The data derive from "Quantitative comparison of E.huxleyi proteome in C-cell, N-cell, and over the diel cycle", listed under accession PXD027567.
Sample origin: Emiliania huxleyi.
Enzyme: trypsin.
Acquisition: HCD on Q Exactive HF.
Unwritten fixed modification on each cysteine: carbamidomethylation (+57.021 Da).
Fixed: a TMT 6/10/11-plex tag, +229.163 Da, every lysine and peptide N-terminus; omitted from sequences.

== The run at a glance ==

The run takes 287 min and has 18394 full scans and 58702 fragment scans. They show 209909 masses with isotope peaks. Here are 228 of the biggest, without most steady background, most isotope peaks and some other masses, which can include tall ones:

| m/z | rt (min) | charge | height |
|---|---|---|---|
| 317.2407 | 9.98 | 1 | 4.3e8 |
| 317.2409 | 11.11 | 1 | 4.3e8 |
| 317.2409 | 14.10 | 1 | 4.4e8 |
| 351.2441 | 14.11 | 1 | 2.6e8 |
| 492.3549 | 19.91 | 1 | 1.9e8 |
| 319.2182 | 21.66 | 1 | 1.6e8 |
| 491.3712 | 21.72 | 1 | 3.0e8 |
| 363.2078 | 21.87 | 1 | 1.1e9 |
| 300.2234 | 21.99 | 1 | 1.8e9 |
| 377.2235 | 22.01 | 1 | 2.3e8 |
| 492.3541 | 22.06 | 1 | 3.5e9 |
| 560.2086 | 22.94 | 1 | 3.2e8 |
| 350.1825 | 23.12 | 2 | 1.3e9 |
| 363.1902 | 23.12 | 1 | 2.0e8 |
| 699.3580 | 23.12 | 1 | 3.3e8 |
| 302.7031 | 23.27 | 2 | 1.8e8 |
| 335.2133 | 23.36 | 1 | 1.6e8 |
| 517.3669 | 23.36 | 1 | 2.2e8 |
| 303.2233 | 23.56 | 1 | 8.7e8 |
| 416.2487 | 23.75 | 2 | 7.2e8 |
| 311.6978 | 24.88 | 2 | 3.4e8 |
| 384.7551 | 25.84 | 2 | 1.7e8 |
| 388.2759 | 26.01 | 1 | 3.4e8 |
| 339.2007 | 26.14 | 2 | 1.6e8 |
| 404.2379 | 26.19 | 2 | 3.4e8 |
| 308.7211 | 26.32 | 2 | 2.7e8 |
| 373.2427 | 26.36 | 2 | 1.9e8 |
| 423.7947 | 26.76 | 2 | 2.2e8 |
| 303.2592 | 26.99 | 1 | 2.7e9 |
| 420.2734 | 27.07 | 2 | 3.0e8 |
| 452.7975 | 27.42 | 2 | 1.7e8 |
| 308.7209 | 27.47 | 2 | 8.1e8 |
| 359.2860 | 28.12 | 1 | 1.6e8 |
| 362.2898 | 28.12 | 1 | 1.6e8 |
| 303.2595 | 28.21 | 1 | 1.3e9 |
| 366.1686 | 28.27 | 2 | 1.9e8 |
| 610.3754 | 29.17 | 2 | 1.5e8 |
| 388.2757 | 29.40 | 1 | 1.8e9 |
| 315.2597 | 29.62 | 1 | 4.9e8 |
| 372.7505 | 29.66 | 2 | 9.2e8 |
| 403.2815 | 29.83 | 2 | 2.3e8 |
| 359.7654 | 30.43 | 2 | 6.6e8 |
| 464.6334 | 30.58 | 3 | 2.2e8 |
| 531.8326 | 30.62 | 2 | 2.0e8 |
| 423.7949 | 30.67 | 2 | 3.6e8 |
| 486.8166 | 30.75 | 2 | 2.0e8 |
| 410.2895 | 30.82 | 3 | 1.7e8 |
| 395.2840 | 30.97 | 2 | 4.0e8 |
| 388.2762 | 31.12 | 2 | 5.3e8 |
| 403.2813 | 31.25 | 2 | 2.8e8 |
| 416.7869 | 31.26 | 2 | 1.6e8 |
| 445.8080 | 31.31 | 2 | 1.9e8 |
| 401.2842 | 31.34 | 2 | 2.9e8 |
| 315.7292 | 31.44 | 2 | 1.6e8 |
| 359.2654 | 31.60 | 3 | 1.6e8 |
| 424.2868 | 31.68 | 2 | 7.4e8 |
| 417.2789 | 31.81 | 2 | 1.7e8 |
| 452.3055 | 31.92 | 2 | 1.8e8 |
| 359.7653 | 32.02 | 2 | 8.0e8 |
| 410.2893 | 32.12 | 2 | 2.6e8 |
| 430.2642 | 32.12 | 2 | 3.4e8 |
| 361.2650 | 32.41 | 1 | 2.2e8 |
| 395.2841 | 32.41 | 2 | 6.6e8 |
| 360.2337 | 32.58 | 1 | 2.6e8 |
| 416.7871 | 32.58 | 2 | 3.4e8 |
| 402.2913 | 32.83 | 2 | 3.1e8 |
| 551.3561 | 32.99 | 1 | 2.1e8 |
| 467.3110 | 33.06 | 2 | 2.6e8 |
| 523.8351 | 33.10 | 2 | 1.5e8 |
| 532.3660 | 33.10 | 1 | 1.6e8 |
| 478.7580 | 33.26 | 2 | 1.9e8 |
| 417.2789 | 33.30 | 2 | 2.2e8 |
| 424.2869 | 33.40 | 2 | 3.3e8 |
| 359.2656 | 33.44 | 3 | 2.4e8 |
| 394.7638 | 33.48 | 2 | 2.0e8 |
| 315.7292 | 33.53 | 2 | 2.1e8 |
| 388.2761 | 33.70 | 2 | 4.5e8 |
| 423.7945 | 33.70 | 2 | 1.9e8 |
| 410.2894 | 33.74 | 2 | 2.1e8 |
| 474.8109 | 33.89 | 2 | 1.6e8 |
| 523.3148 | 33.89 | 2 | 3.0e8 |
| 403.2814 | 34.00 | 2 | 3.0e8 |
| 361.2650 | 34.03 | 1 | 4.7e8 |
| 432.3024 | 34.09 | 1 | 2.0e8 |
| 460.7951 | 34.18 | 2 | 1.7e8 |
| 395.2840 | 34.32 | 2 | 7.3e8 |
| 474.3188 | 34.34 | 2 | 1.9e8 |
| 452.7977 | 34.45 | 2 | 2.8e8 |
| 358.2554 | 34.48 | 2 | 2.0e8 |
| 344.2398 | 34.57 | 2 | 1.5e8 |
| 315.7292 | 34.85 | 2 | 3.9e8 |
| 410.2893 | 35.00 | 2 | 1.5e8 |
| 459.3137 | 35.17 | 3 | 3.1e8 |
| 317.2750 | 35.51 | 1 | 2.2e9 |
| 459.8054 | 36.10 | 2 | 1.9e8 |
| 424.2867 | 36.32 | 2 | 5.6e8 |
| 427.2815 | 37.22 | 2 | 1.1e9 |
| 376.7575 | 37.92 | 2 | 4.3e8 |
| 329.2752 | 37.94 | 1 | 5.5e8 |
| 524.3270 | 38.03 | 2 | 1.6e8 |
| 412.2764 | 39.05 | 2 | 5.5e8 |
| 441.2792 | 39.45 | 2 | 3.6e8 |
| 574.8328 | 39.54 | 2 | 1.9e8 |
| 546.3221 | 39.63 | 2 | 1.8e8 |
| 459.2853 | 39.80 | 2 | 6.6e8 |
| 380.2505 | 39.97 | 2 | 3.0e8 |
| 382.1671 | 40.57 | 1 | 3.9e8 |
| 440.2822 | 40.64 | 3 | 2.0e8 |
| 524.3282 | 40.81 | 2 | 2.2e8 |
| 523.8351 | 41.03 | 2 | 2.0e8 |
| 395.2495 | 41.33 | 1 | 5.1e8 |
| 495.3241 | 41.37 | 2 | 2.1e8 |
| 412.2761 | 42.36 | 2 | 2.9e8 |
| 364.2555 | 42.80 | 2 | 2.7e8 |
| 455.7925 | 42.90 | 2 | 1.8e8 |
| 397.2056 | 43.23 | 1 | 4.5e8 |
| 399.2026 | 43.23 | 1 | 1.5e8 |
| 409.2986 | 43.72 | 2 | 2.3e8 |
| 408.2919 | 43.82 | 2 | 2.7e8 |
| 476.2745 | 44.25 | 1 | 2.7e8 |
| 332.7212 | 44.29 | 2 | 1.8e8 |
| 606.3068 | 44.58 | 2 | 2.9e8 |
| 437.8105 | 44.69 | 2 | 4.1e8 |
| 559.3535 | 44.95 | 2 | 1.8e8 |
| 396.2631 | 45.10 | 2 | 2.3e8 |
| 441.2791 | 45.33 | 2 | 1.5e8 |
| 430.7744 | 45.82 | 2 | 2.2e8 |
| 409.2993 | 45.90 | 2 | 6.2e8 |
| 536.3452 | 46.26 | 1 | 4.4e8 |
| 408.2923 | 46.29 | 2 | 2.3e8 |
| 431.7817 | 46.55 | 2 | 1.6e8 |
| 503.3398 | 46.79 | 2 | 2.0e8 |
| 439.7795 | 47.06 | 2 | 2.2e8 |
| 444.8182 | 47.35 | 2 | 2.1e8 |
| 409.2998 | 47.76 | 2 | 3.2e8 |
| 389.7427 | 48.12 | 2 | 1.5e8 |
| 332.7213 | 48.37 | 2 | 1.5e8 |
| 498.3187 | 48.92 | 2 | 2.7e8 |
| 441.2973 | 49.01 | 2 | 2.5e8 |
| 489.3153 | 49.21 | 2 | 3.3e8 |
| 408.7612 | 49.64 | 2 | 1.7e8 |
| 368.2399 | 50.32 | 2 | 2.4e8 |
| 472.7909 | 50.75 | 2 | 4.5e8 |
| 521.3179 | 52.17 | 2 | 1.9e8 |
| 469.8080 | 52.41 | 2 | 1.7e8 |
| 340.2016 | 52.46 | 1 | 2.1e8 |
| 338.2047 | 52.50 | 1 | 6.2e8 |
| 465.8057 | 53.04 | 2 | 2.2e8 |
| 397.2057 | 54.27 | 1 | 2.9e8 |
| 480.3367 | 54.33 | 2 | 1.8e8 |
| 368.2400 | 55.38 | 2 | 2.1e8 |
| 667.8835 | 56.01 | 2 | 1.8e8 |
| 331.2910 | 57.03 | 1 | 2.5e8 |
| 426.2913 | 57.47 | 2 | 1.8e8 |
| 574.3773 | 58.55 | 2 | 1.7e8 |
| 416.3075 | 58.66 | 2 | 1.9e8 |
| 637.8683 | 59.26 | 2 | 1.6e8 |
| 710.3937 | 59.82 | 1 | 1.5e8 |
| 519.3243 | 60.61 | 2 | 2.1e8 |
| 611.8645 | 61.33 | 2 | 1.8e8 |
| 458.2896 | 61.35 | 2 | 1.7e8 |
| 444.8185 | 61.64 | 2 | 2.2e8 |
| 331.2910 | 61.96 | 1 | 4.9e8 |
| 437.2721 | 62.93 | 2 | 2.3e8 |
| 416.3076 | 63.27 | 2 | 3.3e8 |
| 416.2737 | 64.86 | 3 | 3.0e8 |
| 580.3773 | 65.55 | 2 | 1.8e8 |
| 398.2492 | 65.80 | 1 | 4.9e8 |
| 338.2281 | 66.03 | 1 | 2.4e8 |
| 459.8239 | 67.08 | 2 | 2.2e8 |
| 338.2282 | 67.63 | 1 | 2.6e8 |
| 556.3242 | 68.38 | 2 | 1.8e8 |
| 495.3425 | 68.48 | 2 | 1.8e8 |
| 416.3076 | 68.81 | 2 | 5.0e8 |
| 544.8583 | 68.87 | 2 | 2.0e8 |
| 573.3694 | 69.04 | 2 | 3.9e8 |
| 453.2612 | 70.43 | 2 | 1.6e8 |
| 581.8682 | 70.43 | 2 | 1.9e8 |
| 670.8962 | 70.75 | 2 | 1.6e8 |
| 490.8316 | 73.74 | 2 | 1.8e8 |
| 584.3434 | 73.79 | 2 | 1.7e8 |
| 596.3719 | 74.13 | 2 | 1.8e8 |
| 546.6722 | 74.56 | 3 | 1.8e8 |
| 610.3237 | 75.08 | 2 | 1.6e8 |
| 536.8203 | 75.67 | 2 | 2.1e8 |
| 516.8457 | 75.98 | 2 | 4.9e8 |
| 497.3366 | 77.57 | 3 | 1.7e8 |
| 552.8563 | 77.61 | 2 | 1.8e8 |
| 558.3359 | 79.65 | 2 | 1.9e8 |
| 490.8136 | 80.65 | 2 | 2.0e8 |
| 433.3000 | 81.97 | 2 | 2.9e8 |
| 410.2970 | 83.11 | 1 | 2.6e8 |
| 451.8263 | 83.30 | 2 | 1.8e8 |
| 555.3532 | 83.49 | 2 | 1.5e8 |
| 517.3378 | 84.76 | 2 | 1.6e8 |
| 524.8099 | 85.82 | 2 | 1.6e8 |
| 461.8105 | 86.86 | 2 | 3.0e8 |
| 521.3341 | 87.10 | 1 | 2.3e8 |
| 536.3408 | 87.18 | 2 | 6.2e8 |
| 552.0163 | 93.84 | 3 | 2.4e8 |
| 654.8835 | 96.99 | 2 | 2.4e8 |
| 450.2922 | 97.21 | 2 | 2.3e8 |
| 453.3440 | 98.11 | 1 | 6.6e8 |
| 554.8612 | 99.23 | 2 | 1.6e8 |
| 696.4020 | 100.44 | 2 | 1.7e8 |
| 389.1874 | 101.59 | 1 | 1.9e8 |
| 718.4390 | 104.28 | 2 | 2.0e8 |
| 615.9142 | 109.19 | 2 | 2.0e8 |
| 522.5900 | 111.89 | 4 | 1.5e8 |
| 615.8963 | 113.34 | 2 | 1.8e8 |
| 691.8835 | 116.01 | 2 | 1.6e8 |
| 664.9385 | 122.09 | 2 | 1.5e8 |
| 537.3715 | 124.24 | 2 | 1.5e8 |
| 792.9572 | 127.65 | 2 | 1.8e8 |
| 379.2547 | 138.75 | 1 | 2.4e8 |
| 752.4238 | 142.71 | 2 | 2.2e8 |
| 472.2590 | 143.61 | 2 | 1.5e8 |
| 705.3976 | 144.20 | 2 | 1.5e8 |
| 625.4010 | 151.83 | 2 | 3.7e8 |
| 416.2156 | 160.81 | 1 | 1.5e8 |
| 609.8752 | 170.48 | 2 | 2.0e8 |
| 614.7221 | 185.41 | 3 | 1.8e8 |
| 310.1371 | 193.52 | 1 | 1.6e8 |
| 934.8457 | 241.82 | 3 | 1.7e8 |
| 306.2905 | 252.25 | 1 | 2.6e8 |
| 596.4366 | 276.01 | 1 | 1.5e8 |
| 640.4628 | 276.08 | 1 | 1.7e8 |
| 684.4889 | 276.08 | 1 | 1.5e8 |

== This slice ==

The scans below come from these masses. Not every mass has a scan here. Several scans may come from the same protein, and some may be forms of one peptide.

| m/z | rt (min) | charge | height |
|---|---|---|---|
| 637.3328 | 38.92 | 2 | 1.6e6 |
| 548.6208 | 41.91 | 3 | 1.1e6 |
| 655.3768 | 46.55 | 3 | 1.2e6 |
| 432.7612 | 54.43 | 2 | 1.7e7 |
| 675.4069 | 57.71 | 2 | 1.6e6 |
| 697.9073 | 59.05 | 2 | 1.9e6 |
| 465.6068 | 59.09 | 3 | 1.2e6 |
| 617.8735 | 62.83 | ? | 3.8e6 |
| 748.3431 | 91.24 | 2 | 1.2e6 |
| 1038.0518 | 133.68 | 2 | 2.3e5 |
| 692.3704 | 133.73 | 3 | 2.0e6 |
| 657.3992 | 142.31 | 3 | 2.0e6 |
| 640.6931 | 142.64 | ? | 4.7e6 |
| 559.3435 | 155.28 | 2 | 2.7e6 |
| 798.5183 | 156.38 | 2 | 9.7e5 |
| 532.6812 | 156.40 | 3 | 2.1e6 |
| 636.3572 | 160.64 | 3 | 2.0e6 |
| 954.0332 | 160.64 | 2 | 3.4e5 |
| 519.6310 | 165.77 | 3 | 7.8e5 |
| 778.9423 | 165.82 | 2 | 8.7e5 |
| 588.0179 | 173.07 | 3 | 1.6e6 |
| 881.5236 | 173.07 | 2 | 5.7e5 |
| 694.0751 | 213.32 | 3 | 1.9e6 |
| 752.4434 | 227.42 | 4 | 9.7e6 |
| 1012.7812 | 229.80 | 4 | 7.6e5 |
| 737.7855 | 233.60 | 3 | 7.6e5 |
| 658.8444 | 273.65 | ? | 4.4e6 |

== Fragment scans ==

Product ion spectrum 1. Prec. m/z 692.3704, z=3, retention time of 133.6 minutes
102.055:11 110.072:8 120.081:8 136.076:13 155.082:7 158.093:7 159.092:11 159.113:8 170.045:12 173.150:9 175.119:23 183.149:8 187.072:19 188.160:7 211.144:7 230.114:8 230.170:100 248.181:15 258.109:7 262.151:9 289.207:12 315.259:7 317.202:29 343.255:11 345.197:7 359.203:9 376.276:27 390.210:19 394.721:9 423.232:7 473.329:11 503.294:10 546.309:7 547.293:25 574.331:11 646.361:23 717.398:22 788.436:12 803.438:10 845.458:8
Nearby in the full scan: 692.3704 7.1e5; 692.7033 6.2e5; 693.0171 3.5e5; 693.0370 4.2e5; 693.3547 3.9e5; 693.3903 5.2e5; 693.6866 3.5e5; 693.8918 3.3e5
Explained peaks: imm(E) (102.055); y_1-NH3 (158.093); y_1 (175.119); cleaved tag (230.170); int AGE (258.109); y_2 (262.151); y_4 (390.210); y_5 (503.294); b_3 (547.293); y_6 (574.331); b_4 (646.361); b_5 (717.398); b_6 (788.436); y_8 (803.438); b_7 (845.458)
Hits: {"TTDVAAGEAGGITQAIGASR": 0.99}

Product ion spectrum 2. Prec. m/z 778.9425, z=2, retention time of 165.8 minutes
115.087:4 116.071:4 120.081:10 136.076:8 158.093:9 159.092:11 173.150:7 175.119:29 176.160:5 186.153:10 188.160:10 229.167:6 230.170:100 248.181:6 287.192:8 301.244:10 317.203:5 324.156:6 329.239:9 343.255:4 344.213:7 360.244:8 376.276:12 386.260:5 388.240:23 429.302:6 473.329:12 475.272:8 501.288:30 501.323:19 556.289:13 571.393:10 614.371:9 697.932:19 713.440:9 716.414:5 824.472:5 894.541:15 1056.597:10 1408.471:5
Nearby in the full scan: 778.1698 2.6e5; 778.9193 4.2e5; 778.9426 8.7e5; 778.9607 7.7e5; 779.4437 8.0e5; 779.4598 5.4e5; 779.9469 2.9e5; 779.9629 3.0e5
Explained peaks: y_1-NH3 (158.093); imm(W) (159.092); y_1 (175.119); cleaved tag (230.170); a_1 (301.244); b_1 (329.239); b_2 (386.260); b_3 (501.288); b_4 (614.371); b_5 (713.440); y_10 (1056.597)
Hits: {"VGDIVVAGAQWGR": 0.99}

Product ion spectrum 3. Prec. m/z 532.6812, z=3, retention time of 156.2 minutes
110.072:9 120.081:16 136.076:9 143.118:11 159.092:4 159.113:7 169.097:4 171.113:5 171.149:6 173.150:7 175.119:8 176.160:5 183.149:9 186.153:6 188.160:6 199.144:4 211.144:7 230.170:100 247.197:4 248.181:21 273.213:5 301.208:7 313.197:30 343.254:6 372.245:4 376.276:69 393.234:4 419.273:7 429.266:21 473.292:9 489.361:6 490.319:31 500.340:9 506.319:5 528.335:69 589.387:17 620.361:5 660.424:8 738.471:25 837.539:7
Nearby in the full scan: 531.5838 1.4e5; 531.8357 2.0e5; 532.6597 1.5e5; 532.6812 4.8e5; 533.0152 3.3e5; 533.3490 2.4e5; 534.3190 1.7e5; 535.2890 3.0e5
Explained peaks: int VA-CO (143.118); int VA (171.113); int VV-CO (171.149); int PI-CO (183.149); int VV (199.144); int PI (211.144); cleaved tag (230.170); a_1 (273.213); b_1 (301.208); b_2 (372.245); y_1 (376.276); b_3 (429.266); y_2-NH3 (473.292); y_2 (490.319); a_4 (500.340); b_4 (528.335); y_3 (589.387); y_4 (660.424); b_6 (738.471); b_7 (837.539)
Hits: {"AAGVPIVVAVNK": 0.99}

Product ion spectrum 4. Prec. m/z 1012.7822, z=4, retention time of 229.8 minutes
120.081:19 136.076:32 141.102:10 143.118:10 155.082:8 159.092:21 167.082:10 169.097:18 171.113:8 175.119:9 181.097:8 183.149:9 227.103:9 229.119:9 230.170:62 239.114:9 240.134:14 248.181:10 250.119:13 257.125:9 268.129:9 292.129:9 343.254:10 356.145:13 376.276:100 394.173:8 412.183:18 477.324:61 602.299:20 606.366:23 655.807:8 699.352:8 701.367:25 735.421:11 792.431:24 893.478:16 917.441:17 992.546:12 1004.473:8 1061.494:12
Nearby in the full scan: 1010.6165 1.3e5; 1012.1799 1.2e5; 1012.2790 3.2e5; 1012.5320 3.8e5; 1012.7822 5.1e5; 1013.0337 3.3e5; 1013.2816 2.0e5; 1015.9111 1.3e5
Explained peaks: imm(F) (120.081); int PA-CO (141.102); int AV-CO (143.118); int GP (155.082); int PA (169.097); int AV (171.113); int EV (229.119); cleaved tag (230.170); int PAA (240.134); y_1 (376.276); int PAAGD (412.183); y_2 (477.324); b_3 (602.299); y_3 (606.366); b_4 (701.367); y_5 (792.431); y_6 (893.478); b_6 (917.441); y_7 (992.546); b_7 (1004.473); b_8 (1061.494)
Hits: {"NEEVSESGPSTAVELVGLNGLPAAGDAFIVTGEETK at M+2": 0.85}

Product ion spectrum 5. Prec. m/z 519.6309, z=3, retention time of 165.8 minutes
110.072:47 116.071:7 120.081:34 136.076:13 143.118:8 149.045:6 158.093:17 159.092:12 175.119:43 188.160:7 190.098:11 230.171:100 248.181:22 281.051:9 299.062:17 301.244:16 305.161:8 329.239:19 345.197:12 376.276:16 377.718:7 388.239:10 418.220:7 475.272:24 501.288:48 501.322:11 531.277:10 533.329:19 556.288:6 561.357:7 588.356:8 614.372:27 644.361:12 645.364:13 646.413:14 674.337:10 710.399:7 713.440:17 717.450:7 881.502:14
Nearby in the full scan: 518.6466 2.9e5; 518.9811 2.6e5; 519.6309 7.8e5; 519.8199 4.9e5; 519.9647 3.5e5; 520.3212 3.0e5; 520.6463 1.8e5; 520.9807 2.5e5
The same neutral mass as scan 2, at another charge and at about the same time. Shared peaks include scan 2's b_1, b_3, b_4, b_5 and y_1.
Explained peaks: y_1-NH3 (158.093); imm(W) (159.092); y_1 (175.119); cleaved tag (230.171); a_1 (301.244); b_1 (329.239); y_3 (418.220); b_3 (501.288); b_4 (614.372); y_6 (674.337); b_5 (713.440)
Hits: {"VGDIVVAGAQWGR": 0.99}

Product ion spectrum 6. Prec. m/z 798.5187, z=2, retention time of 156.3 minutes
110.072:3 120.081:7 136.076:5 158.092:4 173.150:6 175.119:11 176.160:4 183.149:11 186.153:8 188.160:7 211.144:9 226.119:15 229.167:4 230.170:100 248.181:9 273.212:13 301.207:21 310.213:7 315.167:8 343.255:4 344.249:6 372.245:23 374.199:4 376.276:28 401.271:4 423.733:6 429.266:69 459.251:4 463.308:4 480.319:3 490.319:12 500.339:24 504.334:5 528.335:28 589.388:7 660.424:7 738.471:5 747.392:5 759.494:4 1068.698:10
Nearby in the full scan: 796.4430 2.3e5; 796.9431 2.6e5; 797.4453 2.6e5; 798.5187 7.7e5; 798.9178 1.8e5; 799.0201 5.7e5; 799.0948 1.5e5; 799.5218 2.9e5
Same neutral mass as scan 3, at another charge and at about the same time. The peaks in common include scan 3's b_2, b_3, b_4, b_6, y_1, y_2, y_3 and y_4.
Explained peaks: int PI-CO (183.149); int PI (211.144); cleaved tag (230.170); a_1 (273.212); b_1 (301.207); int VPI (310.213); a_2 (344.249); b_2 (372.245); y_1 (376.276); a_3 (401.271); b_3 (429.266); int PIVVA (480.319); y_2 (490.319); a_4 (500.339); b_4 (528.335); y_3 (589.388); y_4 (660.424); b_6 (738.471); y_5 (759.494); y_8 (1068.698)
Hits: {"AAGVPIVVAVNK": 0.99}

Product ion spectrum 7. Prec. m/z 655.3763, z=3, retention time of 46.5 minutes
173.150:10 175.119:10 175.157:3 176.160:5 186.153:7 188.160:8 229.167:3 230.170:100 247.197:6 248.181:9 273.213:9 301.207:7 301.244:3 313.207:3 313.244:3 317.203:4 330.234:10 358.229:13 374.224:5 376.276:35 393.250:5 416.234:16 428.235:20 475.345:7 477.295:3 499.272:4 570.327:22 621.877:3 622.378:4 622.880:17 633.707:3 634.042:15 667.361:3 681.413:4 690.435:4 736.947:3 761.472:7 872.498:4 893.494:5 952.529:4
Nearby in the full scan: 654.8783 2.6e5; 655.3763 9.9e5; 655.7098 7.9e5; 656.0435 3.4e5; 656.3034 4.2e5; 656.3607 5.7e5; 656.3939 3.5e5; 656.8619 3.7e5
Explained peaks: cleaved tag (230.170); y_1 (376.276); b_2-CH4SO (428.235); y_2 (475.345); precursor-CH4SO(3+) (634.042); y_4 (690.435); y_10(2+) (736.947); y_5 (761.472)
Hits: {"M[Oxidation]DKPAADASQVK": 0.90}

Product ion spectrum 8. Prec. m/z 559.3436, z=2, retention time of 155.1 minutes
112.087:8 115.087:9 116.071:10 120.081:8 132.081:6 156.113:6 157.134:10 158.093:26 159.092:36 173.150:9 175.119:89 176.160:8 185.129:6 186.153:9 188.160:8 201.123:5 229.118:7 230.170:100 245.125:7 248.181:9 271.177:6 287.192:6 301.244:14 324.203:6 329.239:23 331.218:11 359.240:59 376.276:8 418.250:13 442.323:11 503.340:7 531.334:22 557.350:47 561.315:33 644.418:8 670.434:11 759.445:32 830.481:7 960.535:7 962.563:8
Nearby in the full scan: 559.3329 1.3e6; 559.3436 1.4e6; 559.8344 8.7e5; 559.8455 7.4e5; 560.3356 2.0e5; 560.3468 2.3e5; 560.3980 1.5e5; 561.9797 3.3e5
Explained peaks: imm(R-NH3) (112.087); y_1-NH3 (158.093); y_1 (175.119); cleaved tag (230.170); y_2-NH3 (271.177); b_1 (331.218); y_3 (359.240); b_2 (418.250); a_3 (503.340); b_3 (531.334); b_4 (644.418); b_5 (759.445); b_6 (830.481)
Hits: {"TSLLDALR": 0.99}

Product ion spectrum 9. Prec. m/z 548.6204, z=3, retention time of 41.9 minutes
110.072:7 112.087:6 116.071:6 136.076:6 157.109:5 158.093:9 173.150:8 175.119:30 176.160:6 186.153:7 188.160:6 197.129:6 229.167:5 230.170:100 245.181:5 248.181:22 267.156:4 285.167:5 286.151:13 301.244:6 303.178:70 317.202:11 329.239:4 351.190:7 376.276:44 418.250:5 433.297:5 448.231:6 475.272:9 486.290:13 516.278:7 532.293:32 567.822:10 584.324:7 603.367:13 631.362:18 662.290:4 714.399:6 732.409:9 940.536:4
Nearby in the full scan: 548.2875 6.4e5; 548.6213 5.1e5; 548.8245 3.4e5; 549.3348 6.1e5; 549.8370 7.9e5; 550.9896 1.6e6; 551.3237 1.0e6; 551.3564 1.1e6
Explained peaks: none
Hits: unassigned

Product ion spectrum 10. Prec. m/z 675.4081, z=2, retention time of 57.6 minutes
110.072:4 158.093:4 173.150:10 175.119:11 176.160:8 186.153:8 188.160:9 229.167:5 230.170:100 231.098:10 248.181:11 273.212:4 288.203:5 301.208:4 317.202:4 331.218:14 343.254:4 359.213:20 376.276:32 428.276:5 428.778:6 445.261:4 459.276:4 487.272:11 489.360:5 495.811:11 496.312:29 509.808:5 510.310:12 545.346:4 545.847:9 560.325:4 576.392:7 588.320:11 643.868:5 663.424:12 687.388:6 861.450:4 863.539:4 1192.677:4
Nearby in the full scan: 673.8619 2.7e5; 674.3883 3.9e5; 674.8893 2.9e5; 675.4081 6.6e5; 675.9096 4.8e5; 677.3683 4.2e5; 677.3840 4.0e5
Explained peaks: cleaved tag (230.170); a_1 (331.218); b_1 (359.213); y_1 (376.276); a_2 (459.276); b_2 (487.272); y_2 (489.360); a_3 (560.325); y_3 (576.392); b_3 (588.320); y_4 (663.424); b_4 (687.388); b_6 (861.450); y_6 (863.539)
Hits: {"EQTVSSIK": 0.99}

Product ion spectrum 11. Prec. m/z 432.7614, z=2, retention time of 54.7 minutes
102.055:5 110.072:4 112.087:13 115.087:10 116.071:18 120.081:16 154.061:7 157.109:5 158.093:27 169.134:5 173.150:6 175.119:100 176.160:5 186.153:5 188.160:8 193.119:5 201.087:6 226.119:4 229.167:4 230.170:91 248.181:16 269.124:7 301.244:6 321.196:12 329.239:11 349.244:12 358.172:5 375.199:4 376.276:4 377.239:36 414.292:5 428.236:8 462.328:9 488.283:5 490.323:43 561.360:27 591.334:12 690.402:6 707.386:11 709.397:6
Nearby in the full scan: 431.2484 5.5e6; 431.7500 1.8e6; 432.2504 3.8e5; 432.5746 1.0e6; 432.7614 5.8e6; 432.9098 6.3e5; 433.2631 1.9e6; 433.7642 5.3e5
Explained peaks: none
Hits: no confident match

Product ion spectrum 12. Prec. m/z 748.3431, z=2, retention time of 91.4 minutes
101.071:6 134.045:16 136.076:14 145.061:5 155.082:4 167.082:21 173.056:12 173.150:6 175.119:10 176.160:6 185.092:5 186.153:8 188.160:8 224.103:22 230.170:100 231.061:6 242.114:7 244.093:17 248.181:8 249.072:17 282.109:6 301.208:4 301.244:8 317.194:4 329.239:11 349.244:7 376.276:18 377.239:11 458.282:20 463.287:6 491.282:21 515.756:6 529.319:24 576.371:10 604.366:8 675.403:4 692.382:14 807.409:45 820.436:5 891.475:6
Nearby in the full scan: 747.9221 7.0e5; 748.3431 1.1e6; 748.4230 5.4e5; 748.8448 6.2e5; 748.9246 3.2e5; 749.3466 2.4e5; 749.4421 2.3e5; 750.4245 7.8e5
Explained peaks: y_1 (134.045); imm(Y) (136.076); int PSG-H2O (224.103); cleaved tag (230.170); y_2-H2O (231.061); int PSG (242.114); int AGD (244.093); y_2 (249.072); a_1 (301.244); b_1 (329.239); b_2 (458.282); b_3 (529.319); b_4 (692.382); b_5 (807.409)
Hits: {"VEAYDPSGAAGDD": 0.95}
Apparently also in the isolation window: FNIAGGSNEK (2+), giving y_1 (376.276); b_2 (491.282); b_3 (604.366); b_4 (675.403); y_6 (820.436); y_7 (891.475)

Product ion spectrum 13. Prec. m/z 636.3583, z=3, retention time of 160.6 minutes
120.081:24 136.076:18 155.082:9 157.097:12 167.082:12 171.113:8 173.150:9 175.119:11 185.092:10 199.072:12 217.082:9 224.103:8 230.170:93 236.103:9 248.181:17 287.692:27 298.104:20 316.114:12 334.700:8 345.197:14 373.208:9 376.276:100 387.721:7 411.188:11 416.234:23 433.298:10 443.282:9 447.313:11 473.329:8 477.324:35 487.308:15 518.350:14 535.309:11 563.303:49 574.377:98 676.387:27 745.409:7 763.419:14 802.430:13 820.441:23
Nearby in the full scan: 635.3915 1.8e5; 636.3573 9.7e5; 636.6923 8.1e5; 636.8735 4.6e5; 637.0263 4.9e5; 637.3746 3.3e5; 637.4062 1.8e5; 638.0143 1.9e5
Explained peaks: imm(F) (120.081); int GP (155.082); int PS-CO (157.097); int PS-H2O (167.082); int PS (185.092); int SE-H2O (199.072); int SE (217.082); cleaved tag (230.170); y_3(2+) (287.692); b_1 (345.197); y_1 (376.276); b_2 (416.234); y_2 (477.324); a_3 (535.309); b_3 (563.303); y_3 (574.377); b_4 (676.387); b_5-H2O (745.409); b_5 (763.419); b_6-H2O (802.430); b_6 (820.441)
Hits: {"DAFLSGPSSELPTK": 0.98}

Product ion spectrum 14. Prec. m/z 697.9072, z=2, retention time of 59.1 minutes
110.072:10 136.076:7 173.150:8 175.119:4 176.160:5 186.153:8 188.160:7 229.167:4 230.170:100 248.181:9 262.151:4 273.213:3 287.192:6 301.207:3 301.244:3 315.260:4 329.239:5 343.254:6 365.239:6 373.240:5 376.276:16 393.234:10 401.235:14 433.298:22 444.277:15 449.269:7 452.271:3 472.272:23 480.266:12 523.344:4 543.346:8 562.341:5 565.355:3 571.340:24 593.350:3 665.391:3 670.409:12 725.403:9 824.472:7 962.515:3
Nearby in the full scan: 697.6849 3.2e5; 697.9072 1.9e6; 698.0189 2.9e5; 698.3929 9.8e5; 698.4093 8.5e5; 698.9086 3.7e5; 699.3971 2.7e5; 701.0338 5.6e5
Explained peaks: imm(Y) (136.076); cleaved tag (230.170); b_1 (287.192); a_2 (373.240); y_1 (376.276); b_2 (401.235); y_2 (433.298); a_3 (444.277); b_3 (472.272); a_4 (543.346); y_3 (562.341); b_4 (571.340); b_5 (670.409); y_4 (725.403); y_5 (824.472); b_7 (962.515)
Hits: {"GNAVVYEGK": 0.99}

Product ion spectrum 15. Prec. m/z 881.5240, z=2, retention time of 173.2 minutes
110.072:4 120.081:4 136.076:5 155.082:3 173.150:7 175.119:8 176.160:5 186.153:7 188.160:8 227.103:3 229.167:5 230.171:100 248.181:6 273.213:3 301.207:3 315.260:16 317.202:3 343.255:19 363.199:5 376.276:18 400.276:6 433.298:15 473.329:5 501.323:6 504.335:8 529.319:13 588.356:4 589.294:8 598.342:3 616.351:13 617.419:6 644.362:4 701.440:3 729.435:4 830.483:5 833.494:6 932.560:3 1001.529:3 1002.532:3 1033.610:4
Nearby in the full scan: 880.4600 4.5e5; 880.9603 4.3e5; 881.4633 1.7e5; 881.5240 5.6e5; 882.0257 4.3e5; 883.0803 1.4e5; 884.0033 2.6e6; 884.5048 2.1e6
Explained peaks: cleaved tag (230.171); a_1 (315.260); b_1 (343.255); y_1 (376.276); b_2 (400.276); y_2 (433.298); a_3 (501.323); y_3 (504.335); b_3 (529.319); a_4 (588.356); b_4-H2O (598.342); b_4 (616.351); y_4 (617.419); a_5 (701.440); b_5 (729.435); b_6 (830.483); y_6 (833.494); y_7 (932.560); y_8 (1033.610)
Hits: {"LGESITVSELAGK": 0.99}
Apparently also in the isolation window: LWDDGIIEPESTR (2+), giving y_1 (175.119); y_3 (363.199); y_5 (589.294); b_3 (644.362); y_9 (1001.529)

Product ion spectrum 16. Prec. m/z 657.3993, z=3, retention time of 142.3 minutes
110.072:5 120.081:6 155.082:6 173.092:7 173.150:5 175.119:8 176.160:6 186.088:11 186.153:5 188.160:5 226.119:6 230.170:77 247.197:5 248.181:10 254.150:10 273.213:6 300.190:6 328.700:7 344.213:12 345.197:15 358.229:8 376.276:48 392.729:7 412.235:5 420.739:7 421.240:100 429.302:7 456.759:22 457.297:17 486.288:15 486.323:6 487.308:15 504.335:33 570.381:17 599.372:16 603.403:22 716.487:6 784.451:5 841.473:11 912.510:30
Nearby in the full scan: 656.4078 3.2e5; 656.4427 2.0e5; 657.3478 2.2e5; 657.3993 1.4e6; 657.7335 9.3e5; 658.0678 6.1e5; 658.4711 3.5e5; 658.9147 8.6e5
Explained peaks: cleaved tag (230.170); b_1 (358.229); y_1 (376.276); b_2 (486.288); y_2-H2O (486.323); y_2-NH3 (487.308); y_2 (504.335); b_3 (599.372); y_3 (603.403); y_4 (716.487); b_5 (784.451); b_6 (841.473); b_7 (912.510)
Hits: {"QQLGQGAVATALVQK": 0.99}

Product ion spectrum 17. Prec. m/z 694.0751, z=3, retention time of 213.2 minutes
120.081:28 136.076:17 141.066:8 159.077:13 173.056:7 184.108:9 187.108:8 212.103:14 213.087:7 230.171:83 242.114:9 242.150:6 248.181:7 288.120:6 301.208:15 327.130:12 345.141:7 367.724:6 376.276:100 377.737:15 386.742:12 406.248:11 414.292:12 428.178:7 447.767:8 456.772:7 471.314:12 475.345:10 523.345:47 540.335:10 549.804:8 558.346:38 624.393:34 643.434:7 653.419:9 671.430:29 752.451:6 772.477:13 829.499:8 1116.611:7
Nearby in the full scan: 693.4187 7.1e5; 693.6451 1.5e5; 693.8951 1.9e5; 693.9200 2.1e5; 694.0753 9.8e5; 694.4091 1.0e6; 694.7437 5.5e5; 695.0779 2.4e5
Explained peaks: imm(F) (120.081); int TG-H2O (141.066); int TG (159.077); cleaved tag (230.171); int LQ (242.150); int TAD (288.120); b_1 (301.208); int GTAD (345.141); y_4-H2O(2+) (367.724); y_1 (376.276); b_2 (414.292); b_3 (471.314); y_2 (523.345); b_4-H2O (540.335); b_4 (558.346); y_3 (624.393); a_5 (643.434); b_5-H2O (653.419); b_5 (671.430); y_4 (752.451); b_6 (772.477); b_7 (829.499); b_10 (1116.611)
Hits: {"ALGSLTGTADVLQTFK": 0.99}

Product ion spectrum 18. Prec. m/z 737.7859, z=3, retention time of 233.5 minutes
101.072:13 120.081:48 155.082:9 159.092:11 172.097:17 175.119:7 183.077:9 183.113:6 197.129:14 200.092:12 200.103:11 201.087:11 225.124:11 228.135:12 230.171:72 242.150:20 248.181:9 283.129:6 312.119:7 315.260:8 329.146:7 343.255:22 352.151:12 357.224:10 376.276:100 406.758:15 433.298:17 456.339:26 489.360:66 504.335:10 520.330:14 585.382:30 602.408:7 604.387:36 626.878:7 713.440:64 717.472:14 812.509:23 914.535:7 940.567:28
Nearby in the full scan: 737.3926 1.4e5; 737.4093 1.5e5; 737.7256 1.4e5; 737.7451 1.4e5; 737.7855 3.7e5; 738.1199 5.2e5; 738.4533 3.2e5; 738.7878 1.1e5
Explained peaks: imm(Q) (101.072); int AE-H2O (183.077); int QA (200.103); int AE (201.087); int QV (228.135); cleaved tag (230.171); int QL (242.150); a_1 (315.260); int QAE (329.146); b_1 (343.255); y_1 (376.276); b_2 (456.339); y_2 (489.360); b_3 (585.382); y_3 (604.387); b_4 (713.440); y_4 (717.472); b_5 (812.509); b_6 (940.567)
Hits: {"LLEQVQLQAELLDLK": 0.99}

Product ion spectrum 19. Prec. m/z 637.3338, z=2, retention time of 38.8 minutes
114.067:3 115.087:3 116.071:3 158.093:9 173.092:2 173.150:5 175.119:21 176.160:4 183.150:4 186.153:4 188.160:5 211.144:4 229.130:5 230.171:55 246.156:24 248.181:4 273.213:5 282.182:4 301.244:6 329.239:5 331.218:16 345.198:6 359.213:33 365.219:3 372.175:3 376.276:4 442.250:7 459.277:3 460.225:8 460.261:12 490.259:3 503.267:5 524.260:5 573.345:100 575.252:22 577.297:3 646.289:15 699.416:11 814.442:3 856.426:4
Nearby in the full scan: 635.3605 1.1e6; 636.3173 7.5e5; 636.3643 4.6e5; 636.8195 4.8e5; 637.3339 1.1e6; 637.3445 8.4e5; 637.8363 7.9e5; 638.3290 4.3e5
Explained peaks: y_1-NH3 (158.093); y_1 (175.119); y_2-NH3 (229.130); cleaved tag (230.171); y_2 (246.156); int APL (282.182); b_1 (345.198); b_2 (460.225); b_3 (575.252); b_4 (646.289); y_7 (699.416); y_8 (814.442); b_6 (856.426)
Hits: {"DDDAPLATAR": 0.99}

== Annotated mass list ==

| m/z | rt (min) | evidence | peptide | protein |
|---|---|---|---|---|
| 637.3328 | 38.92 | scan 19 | DDDAPLATAR | Translation initiation factor IF-2, chloroplastic (A0A7S3WKR6) |
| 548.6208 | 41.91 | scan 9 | no label | - |
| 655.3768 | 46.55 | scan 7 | M[Oxidation]DKPAADASQVK | Translation initiation factor IF-2, chloroplastic (A0A7S3WKR6) |
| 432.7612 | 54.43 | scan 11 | no label | - |
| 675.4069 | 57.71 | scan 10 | EQTVSSIK | Translation initiation factor IF-2, chloroplastic (A0A7S3WKR6) |
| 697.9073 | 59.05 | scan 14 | GNAVVYEGK | Translation initiation factor IF-2, chloroplastic (A0A7S3WKR6) |
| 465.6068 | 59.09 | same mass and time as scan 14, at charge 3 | GNAVVYEGK | Translation initiation factor IF-2, chloroplastic (A0A7S3WKR6) |
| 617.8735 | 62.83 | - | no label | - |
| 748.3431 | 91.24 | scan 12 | VEAYDPSGAAGDD | Translation initiation factor IF-2, chloroplastic (A0A7S3WKR6) |
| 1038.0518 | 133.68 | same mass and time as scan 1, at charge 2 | TTDVAAGEAGGITQAIGASR | Translation initiation factor IF-2, chloroplastic (A0A7S3WKR6) |
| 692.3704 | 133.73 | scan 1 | TTDVAAGEAGGITQAIGASR | Translation initiation factor IF-2, chloroplastic (A0A7S3WKR6) |
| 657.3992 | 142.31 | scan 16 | QQLGQGAVATALVQK | Translation initiation factor IF-2, chloroplastic (A0A7S3WKR6) |
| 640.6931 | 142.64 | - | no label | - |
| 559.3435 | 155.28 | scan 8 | TSLLDALR | Translation initiation factor IF-2, chloroplastic (A0A7S3WKR6) |
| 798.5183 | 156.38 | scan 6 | AAGVPIVVAVNK | Translation initiation factor IF-2, chloroplastic (A0A7S3WKR6) |
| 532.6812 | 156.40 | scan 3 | AAGVPIVVAVNK | Translation initiation factor IF-2, chloroplastic (A0A7S3WKR6) |
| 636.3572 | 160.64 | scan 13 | DAFLSGPSSELPTK | Translation initiation factor IF-2, chloroplastic (A0A7S3WKR6) |
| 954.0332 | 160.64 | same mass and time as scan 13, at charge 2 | DAFLSGPSSELPTK | Translation initiation factor IF-2, chloroplastic (A0A7S3WKR6) |
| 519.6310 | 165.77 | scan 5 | VGDIVVAGAQWGR | Translation initiation factor IF-2, chloroplastic (A0A7S3WKR6) |
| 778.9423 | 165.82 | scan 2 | VGDIVVAGAQWGR | Translation initiation factor IF-2, chloroplastic (A0A7S3WKR6) |
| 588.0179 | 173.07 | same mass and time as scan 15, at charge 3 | LGESITVSELAGK | Translation initiation factor IF-2, chloroplastic (A0A7S3WKR6) |
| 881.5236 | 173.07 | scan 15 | LGESITVSELAGK | Translation initiation factor IF-2, chloroplastic (A0A7S3WKR6) |
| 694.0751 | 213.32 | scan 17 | ALGSLTGTADVLQTFK | a variant or close relative of Translation initiation factor IF-2, chloroplastic (A0A7S3WKR6) |
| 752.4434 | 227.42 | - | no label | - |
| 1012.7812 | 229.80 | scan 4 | NEEVSESGPSTAVELVGLNGLPAAGDAFIVTGEETK at M+2 | Translation initiation factor IF-2, chloroplastic (A0A7S3WKR6) |
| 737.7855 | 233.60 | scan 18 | LLEQVQLQAELLDLK | Translation initiation factor IF-2, chloroplastic (A0A7S3WKR6) |
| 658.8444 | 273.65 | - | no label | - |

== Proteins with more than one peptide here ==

- Scans 1, 2, 3, 4, 5, 6, 7, 8, 10, 12, 13, 14, 15, 16, 17, 18 and 19: 15 peptides of Translation initiation factor IF-2, chloroplastic (EHUX00137_LOCUS26167, A0A7S3WKR6) or of its close relatives.